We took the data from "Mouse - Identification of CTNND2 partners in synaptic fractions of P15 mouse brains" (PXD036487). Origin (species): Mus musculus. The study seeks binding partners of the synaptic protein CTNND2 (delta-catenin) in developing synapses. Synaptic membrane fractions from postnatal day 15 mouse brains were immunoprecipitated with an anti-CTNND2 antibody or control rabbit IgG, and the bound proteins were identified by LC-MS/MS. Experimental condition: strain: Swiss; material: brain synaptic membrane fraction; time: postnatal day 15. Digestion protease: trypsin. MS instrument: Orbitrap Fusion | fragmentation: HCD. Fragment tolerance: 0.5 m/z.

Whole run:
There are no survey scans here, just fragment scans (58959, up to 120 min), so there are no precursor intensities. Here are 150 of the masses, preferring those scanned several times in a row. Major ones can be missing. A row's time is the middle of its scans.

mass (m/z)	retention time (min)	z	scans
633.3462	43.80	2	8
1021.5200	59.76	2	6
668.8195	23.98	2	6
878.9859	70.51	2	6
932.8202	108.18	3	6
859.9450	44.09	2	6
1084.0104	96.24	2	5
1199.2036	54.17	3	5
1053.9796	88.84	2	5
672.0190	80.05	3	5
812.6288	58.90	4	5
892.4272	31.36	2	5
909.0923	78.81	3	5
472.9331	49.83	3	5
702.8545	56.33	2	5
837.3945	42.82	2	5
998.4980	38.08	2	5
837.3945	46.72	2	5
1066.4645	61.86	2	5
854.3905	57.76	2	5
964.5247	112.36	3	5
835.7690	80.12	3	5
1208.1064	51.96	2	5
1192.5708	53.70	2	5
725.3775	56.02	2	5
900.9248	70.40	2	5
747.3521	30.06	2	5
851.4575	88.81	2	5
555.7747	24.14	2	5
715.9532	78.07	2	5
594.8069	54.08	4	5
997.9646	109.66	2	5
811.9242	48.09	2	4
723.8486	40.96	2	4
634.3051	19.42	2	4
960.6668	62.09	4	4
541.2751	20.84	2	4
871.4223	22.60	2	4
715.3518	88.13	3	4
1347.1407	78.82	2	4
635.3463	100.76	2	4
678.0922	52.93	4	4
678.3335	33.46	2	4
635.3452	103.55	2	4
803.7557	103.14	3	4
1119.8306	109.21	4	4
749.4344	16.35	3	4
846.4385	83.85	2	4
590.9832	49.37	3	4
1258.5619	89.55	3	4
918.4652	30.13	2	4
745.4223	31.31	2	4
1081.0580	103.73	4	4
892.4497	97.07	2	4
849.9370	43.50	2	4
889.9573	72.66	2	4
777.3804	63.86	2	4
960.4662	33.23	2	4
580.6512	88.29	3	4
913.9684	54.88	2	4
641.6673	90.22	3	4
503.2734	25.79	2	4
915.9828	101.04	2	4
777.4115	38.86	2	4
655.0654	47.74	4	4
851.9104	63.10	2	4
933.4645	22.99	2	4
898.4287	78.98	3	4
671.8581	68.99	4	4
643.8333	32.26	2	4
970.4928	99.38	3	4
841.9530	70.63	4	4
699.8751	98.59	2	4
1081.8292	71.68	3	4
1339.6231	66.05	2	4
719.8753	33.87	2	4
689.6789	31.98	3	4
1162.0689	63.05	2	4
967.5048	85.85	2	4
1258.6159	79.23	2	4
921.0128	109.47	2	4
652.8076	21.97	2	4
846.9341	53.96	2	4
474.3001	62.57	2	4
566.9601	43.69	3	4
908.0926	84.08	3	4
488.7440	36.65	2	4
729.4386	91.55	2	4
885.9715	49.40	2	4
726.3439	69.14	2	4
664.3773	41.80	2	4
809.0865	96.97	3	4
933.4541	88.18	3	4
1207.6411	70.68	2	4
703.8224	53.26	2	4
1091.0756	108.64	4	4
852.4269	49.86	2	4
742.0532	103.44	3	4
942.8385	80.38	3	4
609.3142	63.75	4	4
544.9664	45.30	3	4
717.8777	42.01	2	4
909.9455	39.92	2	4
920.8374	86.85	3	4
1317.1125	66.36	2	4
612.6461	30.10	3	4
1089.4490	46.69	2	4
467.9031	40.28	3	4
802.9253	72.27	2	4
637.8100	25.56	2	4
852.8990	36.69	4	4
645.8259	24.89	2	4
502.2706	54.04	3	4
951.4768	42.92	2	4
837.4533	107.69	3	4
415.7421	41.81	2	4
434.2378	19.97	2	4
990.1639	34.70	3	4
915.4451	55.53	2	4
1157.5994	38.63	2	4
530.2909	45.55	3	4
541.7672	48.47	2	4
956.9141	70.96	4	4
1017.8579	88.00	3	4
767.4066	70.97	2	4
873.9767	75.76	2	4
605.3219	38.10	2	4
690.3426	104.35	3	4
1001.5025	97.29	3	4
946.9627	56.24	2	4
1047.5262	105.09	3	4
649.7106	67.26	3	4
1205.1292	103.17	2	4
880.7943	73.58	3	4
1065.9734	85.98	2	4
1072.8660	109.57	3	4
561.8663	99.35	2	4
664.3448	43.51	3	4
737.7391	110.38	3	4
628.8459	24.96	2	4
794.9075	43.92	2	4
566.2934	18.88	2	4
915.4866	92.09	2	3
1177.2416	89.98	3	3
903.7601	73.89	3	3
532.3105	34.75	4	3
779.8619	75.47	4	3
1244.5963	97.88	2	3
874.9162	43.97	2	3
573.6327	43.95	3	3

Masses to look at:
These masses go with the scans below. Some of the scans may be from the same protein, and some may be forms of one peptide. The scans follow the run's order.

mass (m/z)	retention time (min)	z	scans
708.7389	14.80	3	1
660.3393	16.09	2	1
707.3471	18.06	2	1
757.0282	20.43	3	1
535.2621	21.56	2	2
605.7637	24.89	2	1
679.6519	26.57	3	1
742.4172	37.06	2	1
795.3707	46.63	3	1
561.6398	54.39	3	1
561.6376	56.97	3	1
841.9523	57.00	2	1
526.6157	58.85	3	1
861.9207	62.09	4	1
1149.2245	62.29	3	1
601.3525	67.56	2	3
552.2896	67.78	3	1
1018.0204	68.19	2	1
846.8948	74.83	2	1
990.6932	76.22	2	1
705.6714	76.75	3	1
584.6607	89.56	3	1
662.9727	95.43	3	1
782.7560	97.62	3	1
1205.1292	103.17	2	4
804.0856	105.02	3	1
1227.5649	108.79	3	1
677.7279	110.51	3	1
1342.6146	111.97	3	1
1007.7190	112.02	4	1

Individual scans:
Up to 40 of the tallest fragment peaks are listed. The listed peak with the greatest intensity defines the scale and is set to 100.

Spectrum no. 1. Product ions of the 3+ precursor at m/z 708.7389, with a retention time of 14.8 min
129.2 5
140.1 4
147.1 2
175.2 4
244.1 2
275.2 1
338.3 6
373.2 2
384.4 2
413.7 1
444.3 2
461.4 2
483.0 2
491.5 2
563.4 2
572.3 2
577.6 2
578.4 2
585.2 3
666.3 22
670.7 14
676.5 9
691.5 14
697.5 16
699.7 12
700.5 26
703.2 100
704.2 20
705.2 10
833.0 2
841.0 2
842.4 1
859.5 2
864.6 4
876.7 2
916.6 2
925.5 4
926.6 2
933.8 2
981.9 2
Putative IDs: none found

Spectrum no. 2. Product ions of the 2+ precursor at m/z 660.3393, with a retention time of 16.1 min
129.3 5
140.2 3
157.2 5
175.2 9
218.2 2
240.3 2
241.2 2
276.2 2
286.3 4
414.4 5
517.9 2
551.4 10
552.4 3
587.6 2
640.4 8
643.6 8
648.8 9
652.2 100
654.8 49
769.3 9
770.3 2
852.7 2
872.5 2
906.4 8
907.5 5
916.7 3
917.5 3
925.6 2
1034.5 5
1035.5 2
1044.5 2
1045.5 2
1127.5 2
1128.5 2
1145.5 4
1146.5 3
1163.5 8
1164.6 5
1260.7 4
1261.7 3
Putative IDs: {"REKPEEFQTR": "almost certain"}
Fragment matches: {"129.3": "a1", "157.2": "y1-H2O", "175.2": "y1", "276.2": "y2", "286.3": "b2", "414.4": "b3", "517.9": "y8++", "551.4": "y4", "552.4": "y4 M+1", "640.4": "b5", "652.2": "precursor-NH3++", "769.3": "b6", "770.3": "b6 M+1", "906.4": "y7", "907.5": "y7 M+1", "916.7": "b7", "1034.5": "y8", "1035.5": "y8 M+1", "1044.5": "b8", "1127.5": "b9-H2O", "1163.5": "y9", "1164.6": "y9 M+1"}

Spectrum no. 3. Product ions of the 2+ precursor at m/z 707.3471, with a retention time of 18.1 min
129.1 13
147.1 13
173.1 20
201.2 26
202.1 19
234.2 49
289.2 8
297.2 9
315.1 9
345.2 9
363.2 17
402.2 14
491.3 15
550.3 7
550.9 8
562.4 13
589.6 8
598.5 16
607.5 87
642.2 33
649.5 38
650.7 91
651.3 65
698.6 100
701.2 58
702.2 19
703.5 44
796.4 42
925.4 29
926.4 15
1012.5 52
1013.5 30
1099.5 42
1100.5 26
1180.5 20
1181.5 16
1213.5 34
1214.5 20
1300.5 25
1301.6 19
Putative IDs: {"ISNSSEFSAKESK": "almost certain"}
Fragment matches: {"129.1": "y1-H2O", "147.1": "y1", "173.1": "a2", "201.2": "b2", "234.2": "y2", "297.2": "b3-H2O", "315.1": "b3", "345.2": "y3-H2O", "363.2": "y3", "402.2": "b4", "491.3": "y4", "550.3": "y10++", "562.4": "y5", "607.5": "y11++", "649.5": "y6", "650.7": "y12++", "698.6": "precursor-H2O++", "796.4": "y7", "925.4": "y8", "926.4": "y8 M+1", "1012.5": "y9", "1013.5": "y9 M+1", "1099.5": "y10", "1100.5": "y10 M+1", "1180.5": "b11", "1181.5": "b11 M+1", "1213.5": "y11", "1214.5": "y11 M+1", "1300.5": "y12", "1301.6": "y12 M+1"}

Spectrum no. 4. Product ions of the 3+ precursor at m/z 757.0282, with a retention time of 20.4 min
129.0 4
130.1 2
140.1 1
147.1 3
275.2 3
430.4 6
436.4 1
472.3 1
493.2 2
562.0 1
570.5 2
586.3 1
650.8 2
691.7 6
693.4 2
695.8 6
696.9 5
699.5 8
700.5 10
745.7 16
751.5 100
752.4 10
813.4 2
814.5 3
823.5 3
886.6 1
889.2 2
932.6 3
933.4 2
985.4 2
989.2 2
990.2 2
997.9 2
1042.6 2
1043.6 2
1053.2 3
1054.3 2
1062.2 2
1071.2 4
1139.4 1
Putative IDs: {"QGGYSMHQLQGNKEYGSEKK": "almost certain"}
Fragment matches: {"129.0": "y1-H2O", "147.1": "y1", "275.2": "y2", "693.4": "y6-H2O", "745.7": "y13-H2O++", "814.5": "y14-H2O++", "932.6": "y16++", "1042.6": "y18++", "1071.2": "y19++"}

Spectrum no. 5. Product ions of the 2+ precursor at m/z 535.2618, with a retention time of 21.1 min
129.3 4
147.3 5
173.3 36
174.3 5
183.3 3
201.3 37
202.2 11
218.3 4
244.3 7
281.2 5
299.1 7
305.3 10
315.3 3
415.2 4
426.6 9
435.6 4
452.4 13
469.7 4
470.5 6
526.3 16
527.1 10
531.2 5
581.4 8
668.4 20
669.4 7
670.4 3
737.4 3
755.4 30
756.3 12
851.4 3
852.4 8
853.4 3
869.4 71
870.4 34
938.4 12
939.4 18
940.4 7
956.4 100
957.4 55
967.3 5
Compared with scan 3, this peptide measures about 344.17 Da lighter. The peaks in common include scan 3's b2, b3 and y1. Moved by the same mass: scan 3's y5 to 218.3 (y2 here), y6 to 305.3 (y3 here), y7 to 452.4 (y4 here), y8 to 581.4 (y5 here), y9 to 668.4 (y6 here).
Putative IDs: {"ISNSSEFSAK": "almost certain"}
Fragment matches: {"129.3": "y1-H2O", "147.3": "y1", "173.3": "a2", "183.3": "b2-H2O", "201.3": "b2", "218.3": "y2", "305.3": "y3", "315.3": "b3", "452.4": "y4", "526.3": "precursor-H2O++", "581.4": "y5", "668.4": "y6", "669.4": "y6 M+1", "755.4": "y7", "756.3": "y7 M+1", "851.4": "y8-H2O", "869.4": "y8", "870.4": "y8 M+1", "938.4": "y9-H2O", "939.4": "y9-NH3", "940.4": "y9-NH3 M+1", "956.4": "y9", "957.4": "y9 M+1"}

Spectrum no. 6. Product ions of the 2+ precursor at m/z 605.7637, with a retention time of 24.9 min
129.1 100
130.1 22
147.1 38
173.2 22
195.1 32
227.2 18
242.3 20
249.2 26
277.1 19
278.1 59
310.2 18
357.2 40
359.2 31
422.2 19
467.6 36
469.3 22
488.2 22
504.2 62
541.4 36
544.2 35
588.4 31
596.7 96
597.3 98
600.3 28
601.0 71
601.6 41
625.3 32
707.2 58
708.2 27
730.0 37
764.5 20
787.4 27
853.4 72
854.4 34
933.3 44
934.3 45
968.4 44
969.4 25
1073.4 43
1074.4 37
Putative IDs: {"HGDAYYPEMK": "almost certain"}
Fragment matches: {"129.1": "y1-H2O", "147.1": "y1", "195.1": "b2", "278.1": "y2", "310.2": "b3", "504.2": "y4", "544.2": "b5", "596.7": "precursor-H2O++", "707.2": "b6", "708.2": "b6 M+1", "933.3": "b8", "1073.4": "y9"}

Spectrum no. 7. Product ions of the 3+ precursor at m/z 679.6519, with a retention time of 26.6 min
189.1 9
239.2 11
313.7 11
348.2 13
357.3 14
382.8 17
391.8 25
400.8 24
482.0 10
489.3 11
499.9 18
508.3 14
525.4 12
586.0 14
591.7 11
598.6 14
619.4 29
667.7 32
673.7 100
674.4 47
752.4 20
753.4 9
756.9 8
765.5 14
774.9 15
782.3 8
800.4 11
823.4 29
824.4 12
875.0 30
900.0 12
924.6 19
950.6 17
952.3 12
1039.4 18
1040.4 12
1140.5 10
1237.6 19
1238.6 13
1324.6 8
Putative IDs: {"HTLHHSSPTSEAEDFVSR": "almost certain"}
Fragment matches: {"239.2": "b2", "313.7": "b5++", "357.3": "b6++", "400.8": "b7++", "489.3": "b4", "499.9": "b9++", "508.3": "y4", "619.4": "y11++", "673.7": "precursor-H2O+++", "752.4": "y6", "753.4": "y6 M+1", "765.5": "b14++", "774.9": "y14++", "782.3": "b7-H2O", "800.4": "b7", "823.4": "y7", "824.4": "y7 M+1", "900.0": "y16++", "950.6": "y17++", "952.3": "y8", "1039.4": "y9", "1040.4": "y9 M+1", "1140.5": "y10", "1237.6": "y11", "1238.6": "y11 M+1", "1324.6": "y12"}

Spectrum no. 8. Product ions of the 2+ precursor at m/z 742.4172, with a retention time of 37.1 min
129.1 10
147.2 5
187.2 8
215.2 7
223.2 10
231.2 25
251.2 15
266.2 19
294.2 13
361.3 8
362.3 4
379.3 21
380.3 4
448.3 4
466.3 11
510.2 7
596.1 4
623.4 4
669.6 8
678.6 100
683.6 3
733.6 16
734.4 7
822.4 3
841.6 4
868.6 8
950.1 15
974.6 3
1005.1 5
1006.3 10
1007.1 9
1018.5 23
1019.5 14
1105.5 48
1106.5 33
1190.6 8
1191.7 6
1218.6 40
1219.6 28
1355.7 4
Putative IDs: {"KHISPVQALSEFK": "almost certain"}
Fragment matches: {"129.1": "y1-H2O", "147.2": "y1", "266.2": "b2", "294.2": "y2", "361.3": "b3-H2O", "379.3": "b3", "380.3": "b3 M+1", "448.3": "b4-H2O", "466.3": "b4", "510.2": "y4", "623.4": "y5", "669.6": "b12++ or y12-H2O++", "678.6": "y12++", "733.6": "precursor-H2O++", "822.4": "y7", "974.6": "b9", "1018.5": "y9", "1019.5": "y9 M+1", "1105.5": "y10", "1106.5": "y10 M+1", "1190.6": "b11", "1191.7": "b11 M+1", "1218.6": "y11", "1219.6": "y11 M+1", "1355.7": "y12"}

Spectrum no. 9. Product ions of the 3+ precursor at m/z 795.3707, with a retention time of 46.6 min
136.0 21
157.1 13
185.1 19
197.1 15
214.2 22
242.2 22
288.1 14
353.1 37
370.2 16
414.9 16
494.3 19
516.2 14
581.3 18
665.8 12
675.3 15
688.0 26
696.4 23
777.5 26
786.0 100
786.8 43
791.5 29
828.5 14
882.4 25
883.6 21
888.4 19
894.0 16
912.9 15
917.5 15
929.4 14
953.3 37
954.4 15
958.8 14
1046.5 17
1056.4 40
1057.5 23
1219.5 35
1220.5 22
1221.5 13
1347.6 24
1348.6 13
Putative IDs: no peptide assigned

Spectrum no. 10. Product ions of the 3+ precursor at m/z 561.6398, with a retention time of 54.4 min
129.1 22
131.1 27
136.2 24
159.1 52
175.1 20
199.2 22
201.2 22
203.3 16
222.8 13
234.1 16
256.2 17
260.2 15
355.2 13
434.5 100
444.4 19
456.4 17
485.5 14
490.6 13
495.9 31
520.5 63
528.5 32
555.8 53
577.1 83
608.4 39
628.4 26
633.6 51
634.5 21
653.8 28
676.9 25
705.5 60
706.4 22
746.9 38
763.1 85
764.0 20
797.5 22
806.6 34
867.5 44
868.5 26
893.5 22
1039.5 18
Putative IDs: none found

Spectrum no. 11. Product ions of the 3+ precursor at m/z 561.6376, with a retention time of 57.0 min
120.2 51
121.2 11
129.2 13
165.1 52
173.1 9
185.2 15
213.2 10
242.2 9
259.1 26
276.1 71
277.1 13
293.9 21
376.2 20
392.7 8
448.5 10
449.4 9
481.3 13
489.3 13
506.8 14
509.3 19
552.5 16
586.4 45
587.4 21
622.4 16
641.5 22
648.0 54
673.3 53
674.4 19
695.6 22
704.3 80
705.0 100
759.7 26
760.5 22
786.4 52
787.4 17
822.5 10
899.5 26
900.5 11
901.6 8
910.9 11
Putative IDs: {"FQLSNGHLLSPLGSGR": "almost certain"}
Fragment matches: {"120.2": "immonium F", "259.1": "b2-NH3", "276.1": "b2", "293.9": "y6++", "376.2": "y4", "392.7": "b7++", "489.3": "y5", "586.4": "y6", "587.4": "y6 M+1", "648.0": "y13++", "673.3": "y7", "674.4": "y7 M+1", "704.3": "y14++", "786.4": "y8", "787.4": "y8 M+1", "899.5": "y9", "900.5": "y9 M+1"}

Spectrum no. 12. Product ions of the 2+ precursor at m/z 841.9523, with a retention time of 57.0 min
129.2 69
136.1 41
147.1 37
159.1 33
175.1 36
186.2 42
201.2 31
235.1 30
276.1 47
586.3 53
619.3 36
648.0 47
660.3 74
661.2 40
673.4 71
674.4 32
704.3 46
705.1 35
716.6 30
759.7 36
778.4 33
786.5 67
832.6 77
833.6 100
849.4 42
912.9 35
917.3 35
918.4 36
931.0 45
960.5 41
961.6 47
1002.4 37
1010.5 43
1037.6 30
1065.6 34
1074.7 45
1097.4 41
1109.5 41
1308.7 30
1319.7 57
Same neutral mass as scan 11, in a different charge state and at about the same time. The peaks in common include scan 11's b2, y6, y7, y8 and y13++.
Putative IDs: {"FQLSNGHLLSPLGSGR": "highly likely"}
Fragment matches: {"175.1": "y1", "276.1": "b2", "586.3": "y6", "619.3": "a6", "648.0": "y13++", "673.4": "y7", "674.4": "y7 M+1", "786.5": "y8", "1010.5": "b9", "1097.4": "b10"}

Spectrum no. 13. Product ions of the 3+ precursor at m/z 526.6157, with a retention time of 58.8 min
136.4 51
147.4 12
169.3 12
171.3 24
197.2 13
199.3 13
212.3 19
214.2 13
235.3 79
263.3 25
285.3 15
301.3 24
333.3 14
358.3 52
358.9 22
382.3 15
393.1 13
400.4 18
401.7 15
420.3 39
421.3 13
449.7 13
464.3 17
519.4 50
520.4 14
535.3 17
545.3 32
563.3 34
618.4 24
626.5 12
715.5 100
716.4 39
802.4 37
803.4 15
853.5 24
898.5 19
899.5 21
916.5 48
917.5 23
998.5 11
Putative IDs: {"VYGTAAVNSPVVSWK": "almost certain"}
Fragment matches: {"235.3": "a2", "263.3": "b2", "333.3": "y2", "358.3": "y6++", "401.7": "y7++", "420.3": "y3", "464.3": "a5", "519.4": "y4", "520.4": "y4 M+1", "545.3": "b6-H2O", "563.3": "b6", "618.4": "y5", "715.5": "y6", "802.4": "y7", "803.4": "y7 M+1", "899.5": "y8-NH3", "916.5": "y8", "917.5": "y8 M+1"}

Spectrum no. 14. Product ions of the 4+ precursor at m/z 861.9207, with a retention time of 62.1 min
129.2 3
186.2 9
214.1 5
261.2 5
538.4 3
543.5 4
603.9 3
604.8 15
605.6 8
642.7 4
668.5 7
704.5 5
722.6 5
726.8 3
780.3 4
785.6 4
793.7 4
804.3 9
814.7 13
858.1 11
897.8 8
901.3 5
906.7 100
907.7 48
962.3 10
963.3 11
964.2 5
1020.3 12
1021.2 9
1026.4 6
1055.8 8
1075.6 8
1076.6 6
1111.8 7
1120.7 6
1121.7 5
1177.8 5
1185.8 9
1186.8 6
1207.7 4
Putative IDs: {"NVGNNSFNDIMEANLPSPSPKPTPSSDMTVRK": "highly likely"}
Fragment matches: {"186.2": "a2", "214.1": "b2", "604.8": "y17+++", "722.6": "y13++", "814.7": "y15++", "858.1": "y16++", "906.7": "y17++", "962.3": "b9", "963.3": "y18++", "1020.3": "y19++ or y9", "1055.8": "y20++", "1075.6": "b10", "1076.6": "b10 M+1", "1185.8": "y22++"}

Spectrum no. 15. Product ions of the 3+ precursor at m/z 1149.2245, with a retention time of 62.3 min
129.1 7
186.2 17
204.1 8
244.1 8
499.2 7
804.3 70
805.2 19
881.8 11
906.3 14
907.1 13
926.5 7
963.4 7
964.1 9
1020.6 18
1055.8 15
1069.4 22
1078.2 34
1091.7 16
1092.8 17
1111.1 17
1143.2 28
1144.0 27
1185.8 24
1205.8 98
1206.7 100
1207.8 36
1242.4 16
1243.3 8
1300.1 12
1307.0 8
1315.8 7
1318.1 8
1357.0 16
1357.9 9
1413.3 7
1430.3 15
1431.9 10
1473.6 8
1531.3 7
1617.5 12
Putative IDs: {"NVGNNSFNDIMEANLPSPSPKPTPSSDMTVRK picked at isotope +1": "highly likely"}
Fragment matches: {"129.1": "y1-H2O", "186.2": "a2", "499.2": "b5", "906.3": "y17++ or y8-NH3", "963.4": "y18++", "1020.6": "y9", "1055.8": "y20++", "1078.2": "y30+++", "1111.1": "y31+++ or y21-H2O++", "1143.2": "precursor-H2O+++", "1185.8": "y22++", "1206.7": "b11", "1207.8": "b11 M+1", "1242.4": "y23++", "1300.1": "y24++", "1357.0": "y25++", "1430.3": "y26++", "1473.6": "y27++"}

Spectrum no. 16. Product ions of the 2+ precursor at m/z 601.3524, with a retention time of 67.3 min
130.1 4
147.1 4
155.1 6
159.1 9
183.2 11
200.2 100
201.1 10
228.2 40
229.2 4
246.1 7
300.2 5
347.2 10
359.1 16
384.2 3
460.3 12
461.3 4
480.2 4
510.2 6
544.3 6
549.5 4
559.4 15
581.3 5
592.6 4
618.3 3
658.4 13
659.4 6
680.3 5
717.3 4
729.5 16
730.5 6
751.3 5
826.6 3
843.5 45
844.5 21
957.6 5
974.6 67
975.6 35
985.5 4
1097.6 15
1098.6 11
Putative IDs: {"NLMNAVVLTVK": "almost certain"}
Fragment matches: {"130.1": "y1-NH3", "147.1": "y1", "200.2": "a2", "228.2": "b2", "246.1": "y2", "347.2": "y3", "359.1": "b3", "460.3": "y4", "461.3": "y4 M+1", "544.3": "b5", "559.4": "y5", "592.6": "precursor-H2O++", "658.4": "y6", "659.4": "y6 M+1", "729.5": "y7", "730.5": "y7 M+1", "826.6": "y8-NH3", "843.5": "y8", "844.5": "y8 M+1", "957.6": "y9-NH3", "974.6": "y9", "975.6": "y9 M+1"}

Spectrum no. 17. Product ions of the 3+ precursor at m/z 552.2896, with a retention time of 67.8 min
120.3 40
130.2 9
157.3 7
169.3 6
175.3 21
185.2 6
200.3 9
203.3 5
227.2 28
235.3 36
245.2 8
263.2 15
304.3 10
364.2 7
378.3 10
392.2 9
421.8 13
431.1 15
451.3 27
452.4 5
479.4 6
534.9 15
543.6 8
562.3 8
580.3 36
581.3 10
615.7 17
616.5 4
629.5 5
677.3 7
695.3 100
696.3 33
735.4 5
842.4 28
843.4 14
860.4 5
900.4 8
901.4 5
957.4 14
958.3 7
Putative IDs: unidentified

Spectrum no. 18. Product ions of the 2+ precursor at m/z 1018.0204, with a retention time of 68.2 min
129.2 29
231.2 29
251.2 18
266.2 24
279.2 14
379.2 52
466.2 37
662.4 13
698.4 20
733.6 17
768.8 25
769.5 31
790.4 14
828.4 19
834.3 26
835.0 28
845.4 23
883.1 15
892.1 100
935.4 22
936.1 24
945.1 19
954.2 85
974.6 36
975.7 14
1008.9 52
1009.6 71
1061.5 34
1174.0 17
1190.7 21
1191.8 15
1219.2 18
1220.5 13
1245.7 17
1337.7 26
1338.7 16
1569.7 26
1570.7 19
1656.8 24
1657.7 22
Relative to scan 8, this peptide measures about 551.21 Da heavier. The peaks in common include that scan's b2, b3, b4, b9 and b11. Shifted by that mass: that scan's y1 to 698.4 (y6 here), y2 to 845.4 (y7 here), y4 to 1061.5 (y9 here), y9 to 1569.7 (y14 here), y10 to 1656.8 (y15 here).
Putative IDs: {"KHISPVQALSEFKAMDSF": "almost certain"}
Fragment matches: {"266.2": "b2", "379.2": "b3", "466.2": "b4", "662.4": "b6", "698.4": "y6", "733.6": "b13++", "790.4": "b7", "828.4": "y7-NH3", "845.4": "y7", "892.1": "b16++", "935.4": "b17++", "945.1": "y17-H2O++", "954.2": "y17++", "974.6": "b9", "975.7": "b9 M+1", "1008.9": "precursor-H2O++", "1061.5": "y9", "1190.7": "b11", "1191.8": "b11 M+1", "1245.7": "y11", "1337.7": "b12", "1338.7": "b12 M+1", "1569.7": "y14", "1570.7": "y14 M+1", "1656.8": "y15", "1657.7": "y15 M+1"}

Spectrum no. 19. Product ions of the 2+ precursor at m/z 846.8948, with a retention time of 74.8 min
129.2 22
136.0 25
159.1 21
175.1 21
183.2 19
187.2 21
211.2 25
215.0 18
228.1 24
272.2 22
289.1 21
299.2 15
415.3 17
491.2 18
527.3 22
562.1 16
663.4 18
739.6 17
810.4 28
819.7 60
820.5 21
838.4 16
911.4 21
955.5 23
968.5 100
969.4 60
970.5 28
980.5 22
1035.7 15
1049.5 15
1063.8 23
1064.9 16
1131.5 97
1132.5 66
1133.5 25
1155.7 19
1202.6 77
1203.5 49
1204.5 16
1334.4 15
Putative IDs: {"GTSNMAYGTFNFLGGR": "almost certain"}
Fragment matches: {"136.0": "immonium Y", "159.1": "b2", "175.1": "y1", "215.0": "y2-NH3", "228.1": "b3-H2O", "272.2": "y3-NH3", "289.1": "y3", "491.2": "b5", "562.1": "b6", "663.4": "y6", "810.4": "y7", "911.4": "y8", "968.5": "y9", "969.4": "y9 M+1", "1131.5": "y10", "1132.5": "y10 M+1", "1202.6": "y11", "1203.5": "y11 M+1"}

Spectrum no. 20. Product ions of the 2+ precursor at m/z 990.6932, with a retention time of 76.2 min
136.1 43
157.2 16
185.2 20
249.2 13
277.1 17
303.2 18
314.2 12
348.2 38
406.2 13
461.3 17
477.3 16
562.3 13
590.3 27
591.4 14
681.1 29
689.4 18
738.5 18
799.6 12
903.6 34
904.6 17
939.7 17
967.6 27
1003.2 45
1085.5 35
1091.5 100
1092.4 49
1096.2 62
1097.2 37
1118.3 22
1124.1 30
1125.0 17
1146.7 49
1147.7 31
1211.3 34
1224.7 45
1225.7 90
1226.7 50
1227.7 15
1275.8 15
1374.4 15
Putative IDs: no confident match

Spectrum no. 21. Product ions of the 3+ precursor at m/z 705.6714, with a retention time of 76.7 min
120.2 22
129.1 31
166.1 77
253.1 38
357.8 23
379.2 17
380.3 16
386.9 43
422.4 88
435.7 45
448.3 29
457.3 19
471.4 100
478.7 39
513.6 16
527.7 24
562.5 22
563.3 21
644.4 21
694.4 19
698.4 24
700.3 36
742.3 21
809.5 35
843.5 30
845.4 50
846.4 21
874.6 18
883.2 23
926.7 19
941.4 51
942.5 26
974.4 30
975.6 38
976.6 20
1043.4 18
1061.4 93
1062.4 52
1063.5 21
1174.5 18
Against scan 18, this peptide measures about 79.97 Da heavier. The peaks in common include that scan's b3, y6, y7 and y9. Moved by the same mass, divided by the ion's charge: that scan's b6 to 742.3, b17++ to 975.6.
Putative IDs: {"KHIS(ph)PVQALSEFKAMDSF": "highly likely"}
Fragment matches: {"120.2": "immonium F", "166.1": "y1", "253.1": "y2", "379.2": "b3", "386.9": "b7-H3PO4++", "422.4": "b8-H3PO4++", "435.7": "b7++", "448.3": "b4-H3PO4", "471.4": "b8++", "478.7": "b9-H3PO4++", "527.7": "b9++", "562.5": "b10-H2O++", "644.4": "b6-H3PO4", "698.4": "y6", "742.3": "b6", "843.5": "b8-H3PO4", "845.4": "y7", "846.4": "y7 M+1", "874.6": "b15++", "883.2": "b16-H3PO4++", "926.7": "b17-H3PO4++", "941.4": "b8", "942.5": "b8 M+1", "974.4": "y8", "975.6": "b17++", "1043.4": "y9-H2O", "1061.4": "y9", "1062.4": "y9 M+1", "1174.5": "y10"}

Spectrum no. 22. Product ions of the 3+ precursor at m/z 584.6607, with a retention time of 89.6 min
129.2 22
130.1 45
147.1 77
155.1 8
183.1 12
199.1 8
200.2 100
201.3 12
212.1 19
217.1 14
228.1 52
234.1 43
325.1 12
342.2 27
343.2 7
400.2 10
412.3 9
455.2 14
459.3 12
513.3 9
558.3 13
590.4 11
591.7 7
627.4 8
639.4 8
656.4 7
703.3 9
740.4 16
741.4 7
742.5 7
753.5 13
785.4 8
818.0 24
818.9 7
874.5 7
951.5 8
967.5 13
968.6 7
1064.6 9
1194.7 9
Putative IDs: {"NINIGDLNIKVPNLSQ": "almost certain"}
Fragment matches: {"130.1": "y1-NH3", "147.1": "y1", "200.2": "a2", "217.1": "y2-NH3", "228.1": "b2", "234.1": "y2", "325.1": "b3-NH3", "342.2": "b3", "455.2": "b4", "558.3": "y5", "627.4": "b6", "639.4": "y6-H2O", "703.3": "b13++", "740.4": "b7", "741.4": "b7 M+1", "785.4": "y7", "967.5": "b9", "968.6": "b9 M+1", "1194.7": "b11"}

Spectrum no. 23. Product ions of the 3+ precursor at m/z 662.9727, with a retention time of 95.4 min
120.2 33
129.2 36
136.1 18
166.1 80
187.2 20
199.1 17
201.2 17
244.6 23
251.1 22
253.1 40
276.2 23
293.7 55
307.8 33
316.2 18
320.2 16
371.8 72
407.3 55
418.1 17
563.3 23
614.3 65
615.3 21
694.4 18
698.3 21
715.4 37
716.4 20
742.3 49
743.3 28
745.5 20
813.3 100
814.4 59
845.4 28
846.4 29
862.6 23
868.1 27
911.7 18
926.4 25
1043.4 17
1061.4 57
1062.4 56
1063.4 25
Compared with scan 21, this peptide measures about 128.10 Da lighter. Shared peaks include scan 21's y1, y2, y6, y7 and y9. Shifted by that mass, divided by the ion's charge: scan 21's b3 to 251.1 (b2 here), b6 to 614.3 (b5 here), b7++ to 371.8 (b6++ here), b8 to 813.3 (b7 here), b8++ to 407.3 (b7++ here).
Putative IDs: {"HIS(ph)PVQALSEFKAMDSF": "almost certain"}
Fragment matches: {"120.2": "immonium F", "166.1": "y1", "251.1": "b2", "253.1": "y2", "307.8": "b5++", "320.2": "b3-H3PO4", "371.8": "b6++", "407.3": "b7++", "418.1": "b3", "614.3": "b5", "615.3": "b5 M+1", "698.3": "y6", "715.4": "b7-H3PO4", "716.4": "b7-H3PO4 M+1", "742.3": "b6", "743.3": "b6 M+1", "813.3": "b7", "814.4": "b7 M+1", "845.4": "y7", "862.6": "b16-H3PO4++", "868.1": "b15++", "911.7": "b16++", "926.4": "b8", "1061.4": "y9"}

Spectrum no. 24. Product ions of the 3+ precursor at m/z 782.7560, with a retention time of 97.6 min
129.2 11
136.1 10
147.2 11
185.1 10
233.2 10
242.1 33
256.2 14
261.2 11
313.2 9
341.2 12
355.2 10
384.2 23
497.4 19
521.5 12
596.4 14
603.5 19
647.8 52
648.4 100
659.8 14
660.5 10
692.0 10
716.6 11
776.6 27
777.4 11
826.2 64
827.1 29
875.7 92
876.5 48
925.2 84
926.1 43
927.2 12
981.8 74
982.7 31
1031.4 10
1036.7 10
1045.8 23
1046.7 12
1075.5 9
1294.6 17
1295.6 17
Putative IDs: {"AALQLVVSPGDPREYLDNFIK picked at isotope +1": "highly likely"}
Fragment matches: {"129.2": "y1-H2O", "136.1": "immonium Y", "147.2": "y1", "242.1": "y2-H2O", "256.2": "b3", "261.2": "y4++", "384.2": "b4", "497.4": "b5", "521.5": "y8++ or y4", "596.4": "b6", "647.8": "y10++", "776.6": "precursor-H2O+++", "826.2": "y14++", "875.7": "y15++", "925.2": "y16++", "981.8": "y17++", "1036.7": "y18-H2O++", "1045.8": "y18++", "1294.6": "y10", "1295.6": "y10 M+1"}

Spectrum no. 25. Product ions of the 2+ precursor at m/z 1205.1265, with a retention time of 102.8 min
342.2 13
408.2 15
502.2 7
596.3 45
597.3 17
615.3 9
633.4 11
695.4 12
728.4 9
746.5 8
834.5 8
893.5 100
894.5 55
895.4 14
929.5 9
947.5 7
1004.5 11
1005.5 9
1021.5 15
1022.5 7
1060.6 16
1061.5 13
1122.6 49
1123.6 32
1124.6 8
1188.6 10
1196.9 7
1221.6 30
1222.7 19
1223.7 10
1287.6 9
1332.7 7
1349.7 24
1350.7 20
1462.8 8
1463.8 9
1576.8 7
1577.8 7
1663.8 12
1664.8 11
Putative IDs: {"LLDFGSLSNLQVTQPTVGMNFK": "almost certain"}
Fragment matches: {"342.2": "b3", "408.2": "y3", "596.3": "y5", "597.3": "y5 M+1", "615.3": "b6-H2O", "633.4": "b6", "695.4": "y6", "728.4": "b7-H2O", "746.5": "b7", "893.5": "y8", "894.5": "y8 M+1", "929.5": "b9-H2O", "947.5": "b9", "1004.5": "y9-NH3", "1005.5": "y9-NH3 M+1", "1021.5": "y9", "1022.5": "y9 M+1", "1060.6": "b10", "1061.5": "b10 M+1", "1122.6": "y10", "1123.6": "y10 M+1", "1188.6": "b11", "1196.9": "precursor-NH3++", "1221.6": "y11", "1222.7": "y11 M+1", "1287.6": "b12", "1332.7": "y12-NH3", "1349.7": "y12", "1350.7": "y12 M+1", "1462.8": "y13", "1463.8": "y13 M+1", "1576.8": "y14", "1577.8": "y14 M+1", "1663.8": "y15", "1664.8": "y15 M+1"}

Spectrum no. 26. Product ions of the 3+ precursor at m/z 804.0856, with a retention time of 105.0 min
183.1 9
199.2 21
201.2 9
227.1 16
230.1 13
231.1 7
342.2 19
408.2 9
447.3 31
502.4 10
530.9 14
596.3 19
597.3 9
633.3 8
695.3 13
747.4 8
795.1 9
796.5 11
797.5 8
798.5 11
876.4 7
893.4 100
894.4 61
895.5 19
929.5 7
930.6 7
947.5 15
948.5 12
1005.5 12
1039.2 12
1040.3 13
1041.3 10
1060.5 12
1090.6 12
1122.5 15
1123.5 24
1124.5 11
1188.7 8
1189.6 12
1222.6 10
Compared with scan 25, the neutral mass is about 1.00 Da heavier. The peaks in common include that scan's b6, b9, b10, b11, y3, y5, y6 and y8.
Putative IDs: {"LLDFGSLSNLQVTQ(deam)PTVGMNFK": "about even", "LLDFGSLSNLQVTQPTVGMNFK picked at isotope +1": "less likely"}
Fragment matches (first sequence): {"199.2": "a2", "227.1": "b2", "342.2": "b3", "408.2": "y3", "447.3": "y8++", "530.9": "b10++", "596.3": "y5", "597.3": "y5 M+1", "633.3": "b6", "695.3": "y6", "796.5": "y7", "876.4": "y8-NH3", "893.4": "y8", "894.4": "y8 M+1", "929.5": "b9-H2O", "947.5": "b9", "1005.5": "y9-NH3", "1060.5": "b10", "1123.5": "y10", "1124.5": "y10 M+1", "1188.7": "b11", "1222.6": "y11"}

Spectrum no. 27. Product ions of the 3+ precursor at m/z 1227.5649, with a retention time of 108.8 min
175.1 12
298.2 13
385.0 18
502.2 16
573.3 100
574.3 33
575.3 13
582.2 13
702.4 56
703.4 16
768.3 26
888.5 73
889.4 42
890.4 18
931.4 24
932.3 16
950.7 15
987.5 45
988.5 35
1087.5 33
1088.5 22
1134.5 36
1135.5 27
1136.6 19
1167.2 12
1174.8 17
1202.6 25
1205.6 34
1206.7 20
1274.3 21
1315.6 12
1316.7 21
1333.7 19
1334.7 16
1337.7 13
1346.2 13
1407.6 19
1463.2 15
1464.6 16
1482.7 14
Putative IDs: {"HAQGGMWYGVDINN(deam)ENIADNFQAFVWEPAMVR": "less likely", "HAQGGMWYGVDINNEN(deam)IADNFQAFVWEPAMVR": "less likely", "HAQGGMWYGVDIN(deam)NENIADNFQAFVWEPAMVR": "less likely", "HAQGGMWYGVDINNENIADNFQAFVWEPAMVR picked at isotope +1": "less likely"}
Fragment matches (first sequence): {"175.1": "y1", "385.0": "b7++", "573.3": "y5", "574.3": "y5 M+1", "582.2": "b6", "702.4": "y6", "703.4": "y6 M+1", "768.3": "b7", "888.5": "y7", "889.4": "y7 M+1", "931.4": "b8", "932.3": "b8 M+1", "987.5": "y8", "1087.5": "b10", "1088.5": "b10 M+1", "1134.5": "y9", "1135.5": "y9 M+1", "1174.8": "b21++ or y20-H2O++", "1202.6": "b11", "1205.6": "y10", "1206.7": "y10 M+1", "1274.3": "b23++", "1315.6": "b12", "1316.7": "y11-NH3", "1333.7": "y11", "1334.7": "y11 M+1"}

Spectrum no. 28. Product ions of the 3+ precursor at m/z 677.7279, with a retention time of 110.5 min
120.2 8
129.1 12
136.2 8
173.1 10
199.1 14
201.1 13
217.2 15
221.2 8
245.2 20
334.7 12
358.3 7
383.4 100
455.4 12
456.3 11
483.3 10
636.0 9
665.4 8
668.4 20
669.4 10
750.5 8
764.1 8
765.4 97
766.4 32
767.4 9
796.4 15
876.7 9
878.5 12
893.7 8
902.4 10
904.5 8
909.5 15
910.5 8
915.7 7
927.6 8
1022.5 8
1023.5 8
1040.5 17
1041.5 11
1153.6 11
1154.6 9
Putative IDs: {"LMIPNTGISLLIPPDAIPR": "almost certain"}
Fragment matches: {"217.2": "a2", "245.2": "b2", "334.7": "y6++", "358.3": "b3", "383.4": "y7++", "455.4": "b9-H2O++ or b4", "456.3": "y4", "668.4": "y6", "669.4": "y6 M+1", "765.4": "y7", "766.4": "y7 M+1", "878.5": "y8", "909.5": "b9-H2O", "910.5": "b9-H2O M+1", "927.6": "b9", "1022.5": "b10-H2O", "1040.5": "b10", "1041.5": "b10 M+1", "1153.6": "b11", "1154.6": "b11 M+1"}

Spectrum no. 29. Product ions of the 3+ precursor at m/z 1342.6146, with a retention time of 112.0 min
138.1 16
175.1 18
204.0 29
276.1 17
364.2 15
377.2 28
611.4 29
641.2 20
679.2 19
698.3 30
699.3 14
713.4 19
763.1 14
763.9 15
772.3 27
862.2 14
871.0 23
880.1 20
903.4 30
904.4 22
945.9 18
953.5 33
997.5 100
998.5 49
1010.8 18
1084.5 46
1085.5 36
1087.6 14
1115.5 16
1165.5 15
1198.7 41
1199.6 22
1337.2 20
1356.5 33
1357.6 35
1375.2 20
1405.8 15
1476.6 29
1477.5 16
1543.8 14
Putative IDs: {"DSLWNRMPDQISVSEFIAETTEDYNSPTTSSFTTR": "highly likely"}
Fragment matches: {"175.1": "y1", "276.1": "y2", "377.2": "y3", "611.4": "y5", "679.2": "b11++", "698.3": "y6", "699.3": "y6 M+1", "772.3": "b6", "880.1": "b15++", "903.4": "b7", "904.4": "b7 M+1", "953.5": "b16++", "997.5": "y9", "998.5": "y9 M+1", "1084.5": "y10", "1085.5": "y10 M+1", "1115.5": "b9", "1198.7": "y11", "1199.6": "y11 M+1", "1356.5": "b11", "1357.6": "b11 M+1", "1405.8": "b24-H2O++", "1476.6": "y13", "1477.5": "y13 M+1"}

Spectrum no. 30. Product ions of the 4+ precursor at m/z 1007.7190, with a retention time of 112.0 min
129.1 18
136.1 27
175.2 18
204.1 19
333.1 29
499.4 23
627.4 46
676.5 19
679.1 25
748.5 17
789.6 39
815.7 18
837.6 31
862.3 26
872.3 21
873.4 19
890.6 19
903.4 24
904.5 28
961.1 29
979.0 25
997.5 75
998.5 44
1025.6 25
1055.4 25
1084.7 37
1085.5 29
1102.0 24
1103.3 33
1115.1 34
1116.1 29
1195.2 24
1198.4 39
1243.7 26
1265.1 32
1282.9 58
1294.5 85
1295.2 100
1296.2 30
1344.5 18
Putative IDs: {"DSLWNRMPDQISVSEFIAETTEDYNSPTTSSFTTR picked at isotope +2": "highly likely"}
Fragment matches: {"136.1": "immonium Y", "175.2": "y1", "499.4": "y9++", "679.1": "b11++", "815.7": "b14++", "903.4": "b7", "904.5": "y16++", "997.5": "y9", "998.5": "y9 M+1", "1084.7": "y10", "1085.5": "y10 M+1", "1198.4": "y11", "1243.7": "b10", "1344.5": "y12-NH3"}

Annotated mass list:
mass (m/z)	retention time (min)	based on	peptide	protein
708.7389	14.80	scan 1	unknown	-
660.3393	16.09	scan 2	REKPEEFQTR	Ctnna2
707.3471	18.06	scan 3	ISNSSEFSAKESK	Psd3
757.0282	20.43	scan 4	QGGYSMHQLQGNKEYGSEKK	Asap1
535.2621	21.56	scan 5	ISNSSEFSAK	Psd3
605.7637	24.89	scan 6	HGDAYYPEMK	Pak5
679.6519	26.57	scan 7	HTLHHSSPTSEAEDFVSR	Unc5a
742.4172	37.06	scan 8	KHISPVQALSEFK	Ctnna2
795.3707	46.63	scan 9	unknown	-
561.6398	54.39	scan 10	unknown	-
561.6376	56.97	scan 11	FQLSNGHLLSPLGSGR	Unc5a
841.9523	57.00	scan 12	FQLSNGHLLSPLGSGR	Unc5a
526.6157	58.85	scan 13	VYGTAAVNSPVVSWK	Ctnna2
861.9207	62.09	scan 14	NVGNNSFNDIMEANLPSPSPKPTPSSDMTVRK	Asap1
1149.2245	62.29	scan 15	NVGNNSFNDIMEANLPSPSPKPTPSSDMTVRK picked at isotope +1	Asap1
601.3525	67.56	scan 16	NLMNAVVLTVK	Ctnna2
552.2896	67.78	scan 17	unknown	-
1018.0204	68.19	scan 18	KHISPVQALSEFKAMDSF	Ctnna2
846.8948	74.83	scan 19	GTSNMAYGTFNFLGGR	Unc5a
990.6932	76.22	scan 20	unknown	-
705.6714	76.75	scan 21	KHIS(ph)PVQALSEFKAMDSF	Ctnna2
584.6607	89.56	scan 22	NINIGDLNIKVPNLSQ	Ap3s2
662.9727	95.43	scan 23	HIS(ph)PVQALSEFKAMDSF	Ctnna2
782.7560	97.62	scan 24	AALQLVVSPGDPREYLDNFIK picked at isotope +1	Pak5
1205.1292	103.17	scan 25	LLDFGSLSNLQVTQPTVGMNFK	Rps17
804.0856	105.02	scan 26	LLDFGSLSNLQVTQ(deam)PTVGMNFK (modification uncertain)	Rps17
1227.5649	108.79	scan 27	HAQGGMWYGVDINN(deam)ENIADNFQAFVWEPAMVR (only a guess)	Cct7, if the peptide is right
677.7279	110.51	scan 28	LMIPNTGISLLIPPDAIPR	Unc5a
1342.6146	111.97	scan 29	DSLWNRMPDQISVSEFIAETTEDYNSPTTSSFTTR	Asap1
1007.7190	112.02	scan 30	DSLWNRMPDQISVSEFIAETTEDYNSPTTSSFTTR picked at isotope +2	Asap1

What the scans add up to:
- Scans 2, 8, 13, 16, 18, 21 and 23: 6 peptides of Catenin alpha-2 (Ctnna2, Q61301). These scans cover residues 871-881, 893-907, 919-928 and 936-953 of its 953 residues.
- Scans 3 and 5: 2 peptides of Pleckstrin and Sec7 domain containing 3 (Psd3, Q8C0E9). These scans cover residues 41-53 of its 390 residues.
- Scans 4, 14, 15, 29 and 30: 3 peptides of Arf-GAP with SH3 domain, ANK repeat and PH domain-containing protein 1 (Asap1, Q9QWY8). These scans cover residues 15-49, 324-343 and 524-555 of its 1147 residues.
- Scans 6 and 24: 2 peptides of Serine/threonine-protein kinase PAK 5 (Pak5, Q8C015). These scans cover residues 177-186 and 434-454 of its 719 residues.
- Scans 7, 11, 12, 19 and 28: 4 peptides of Netrin receptor UNC5A (Unc5a, Q8K1S4). These scans cover residues 448-481 and 494-528 of its 898 residues.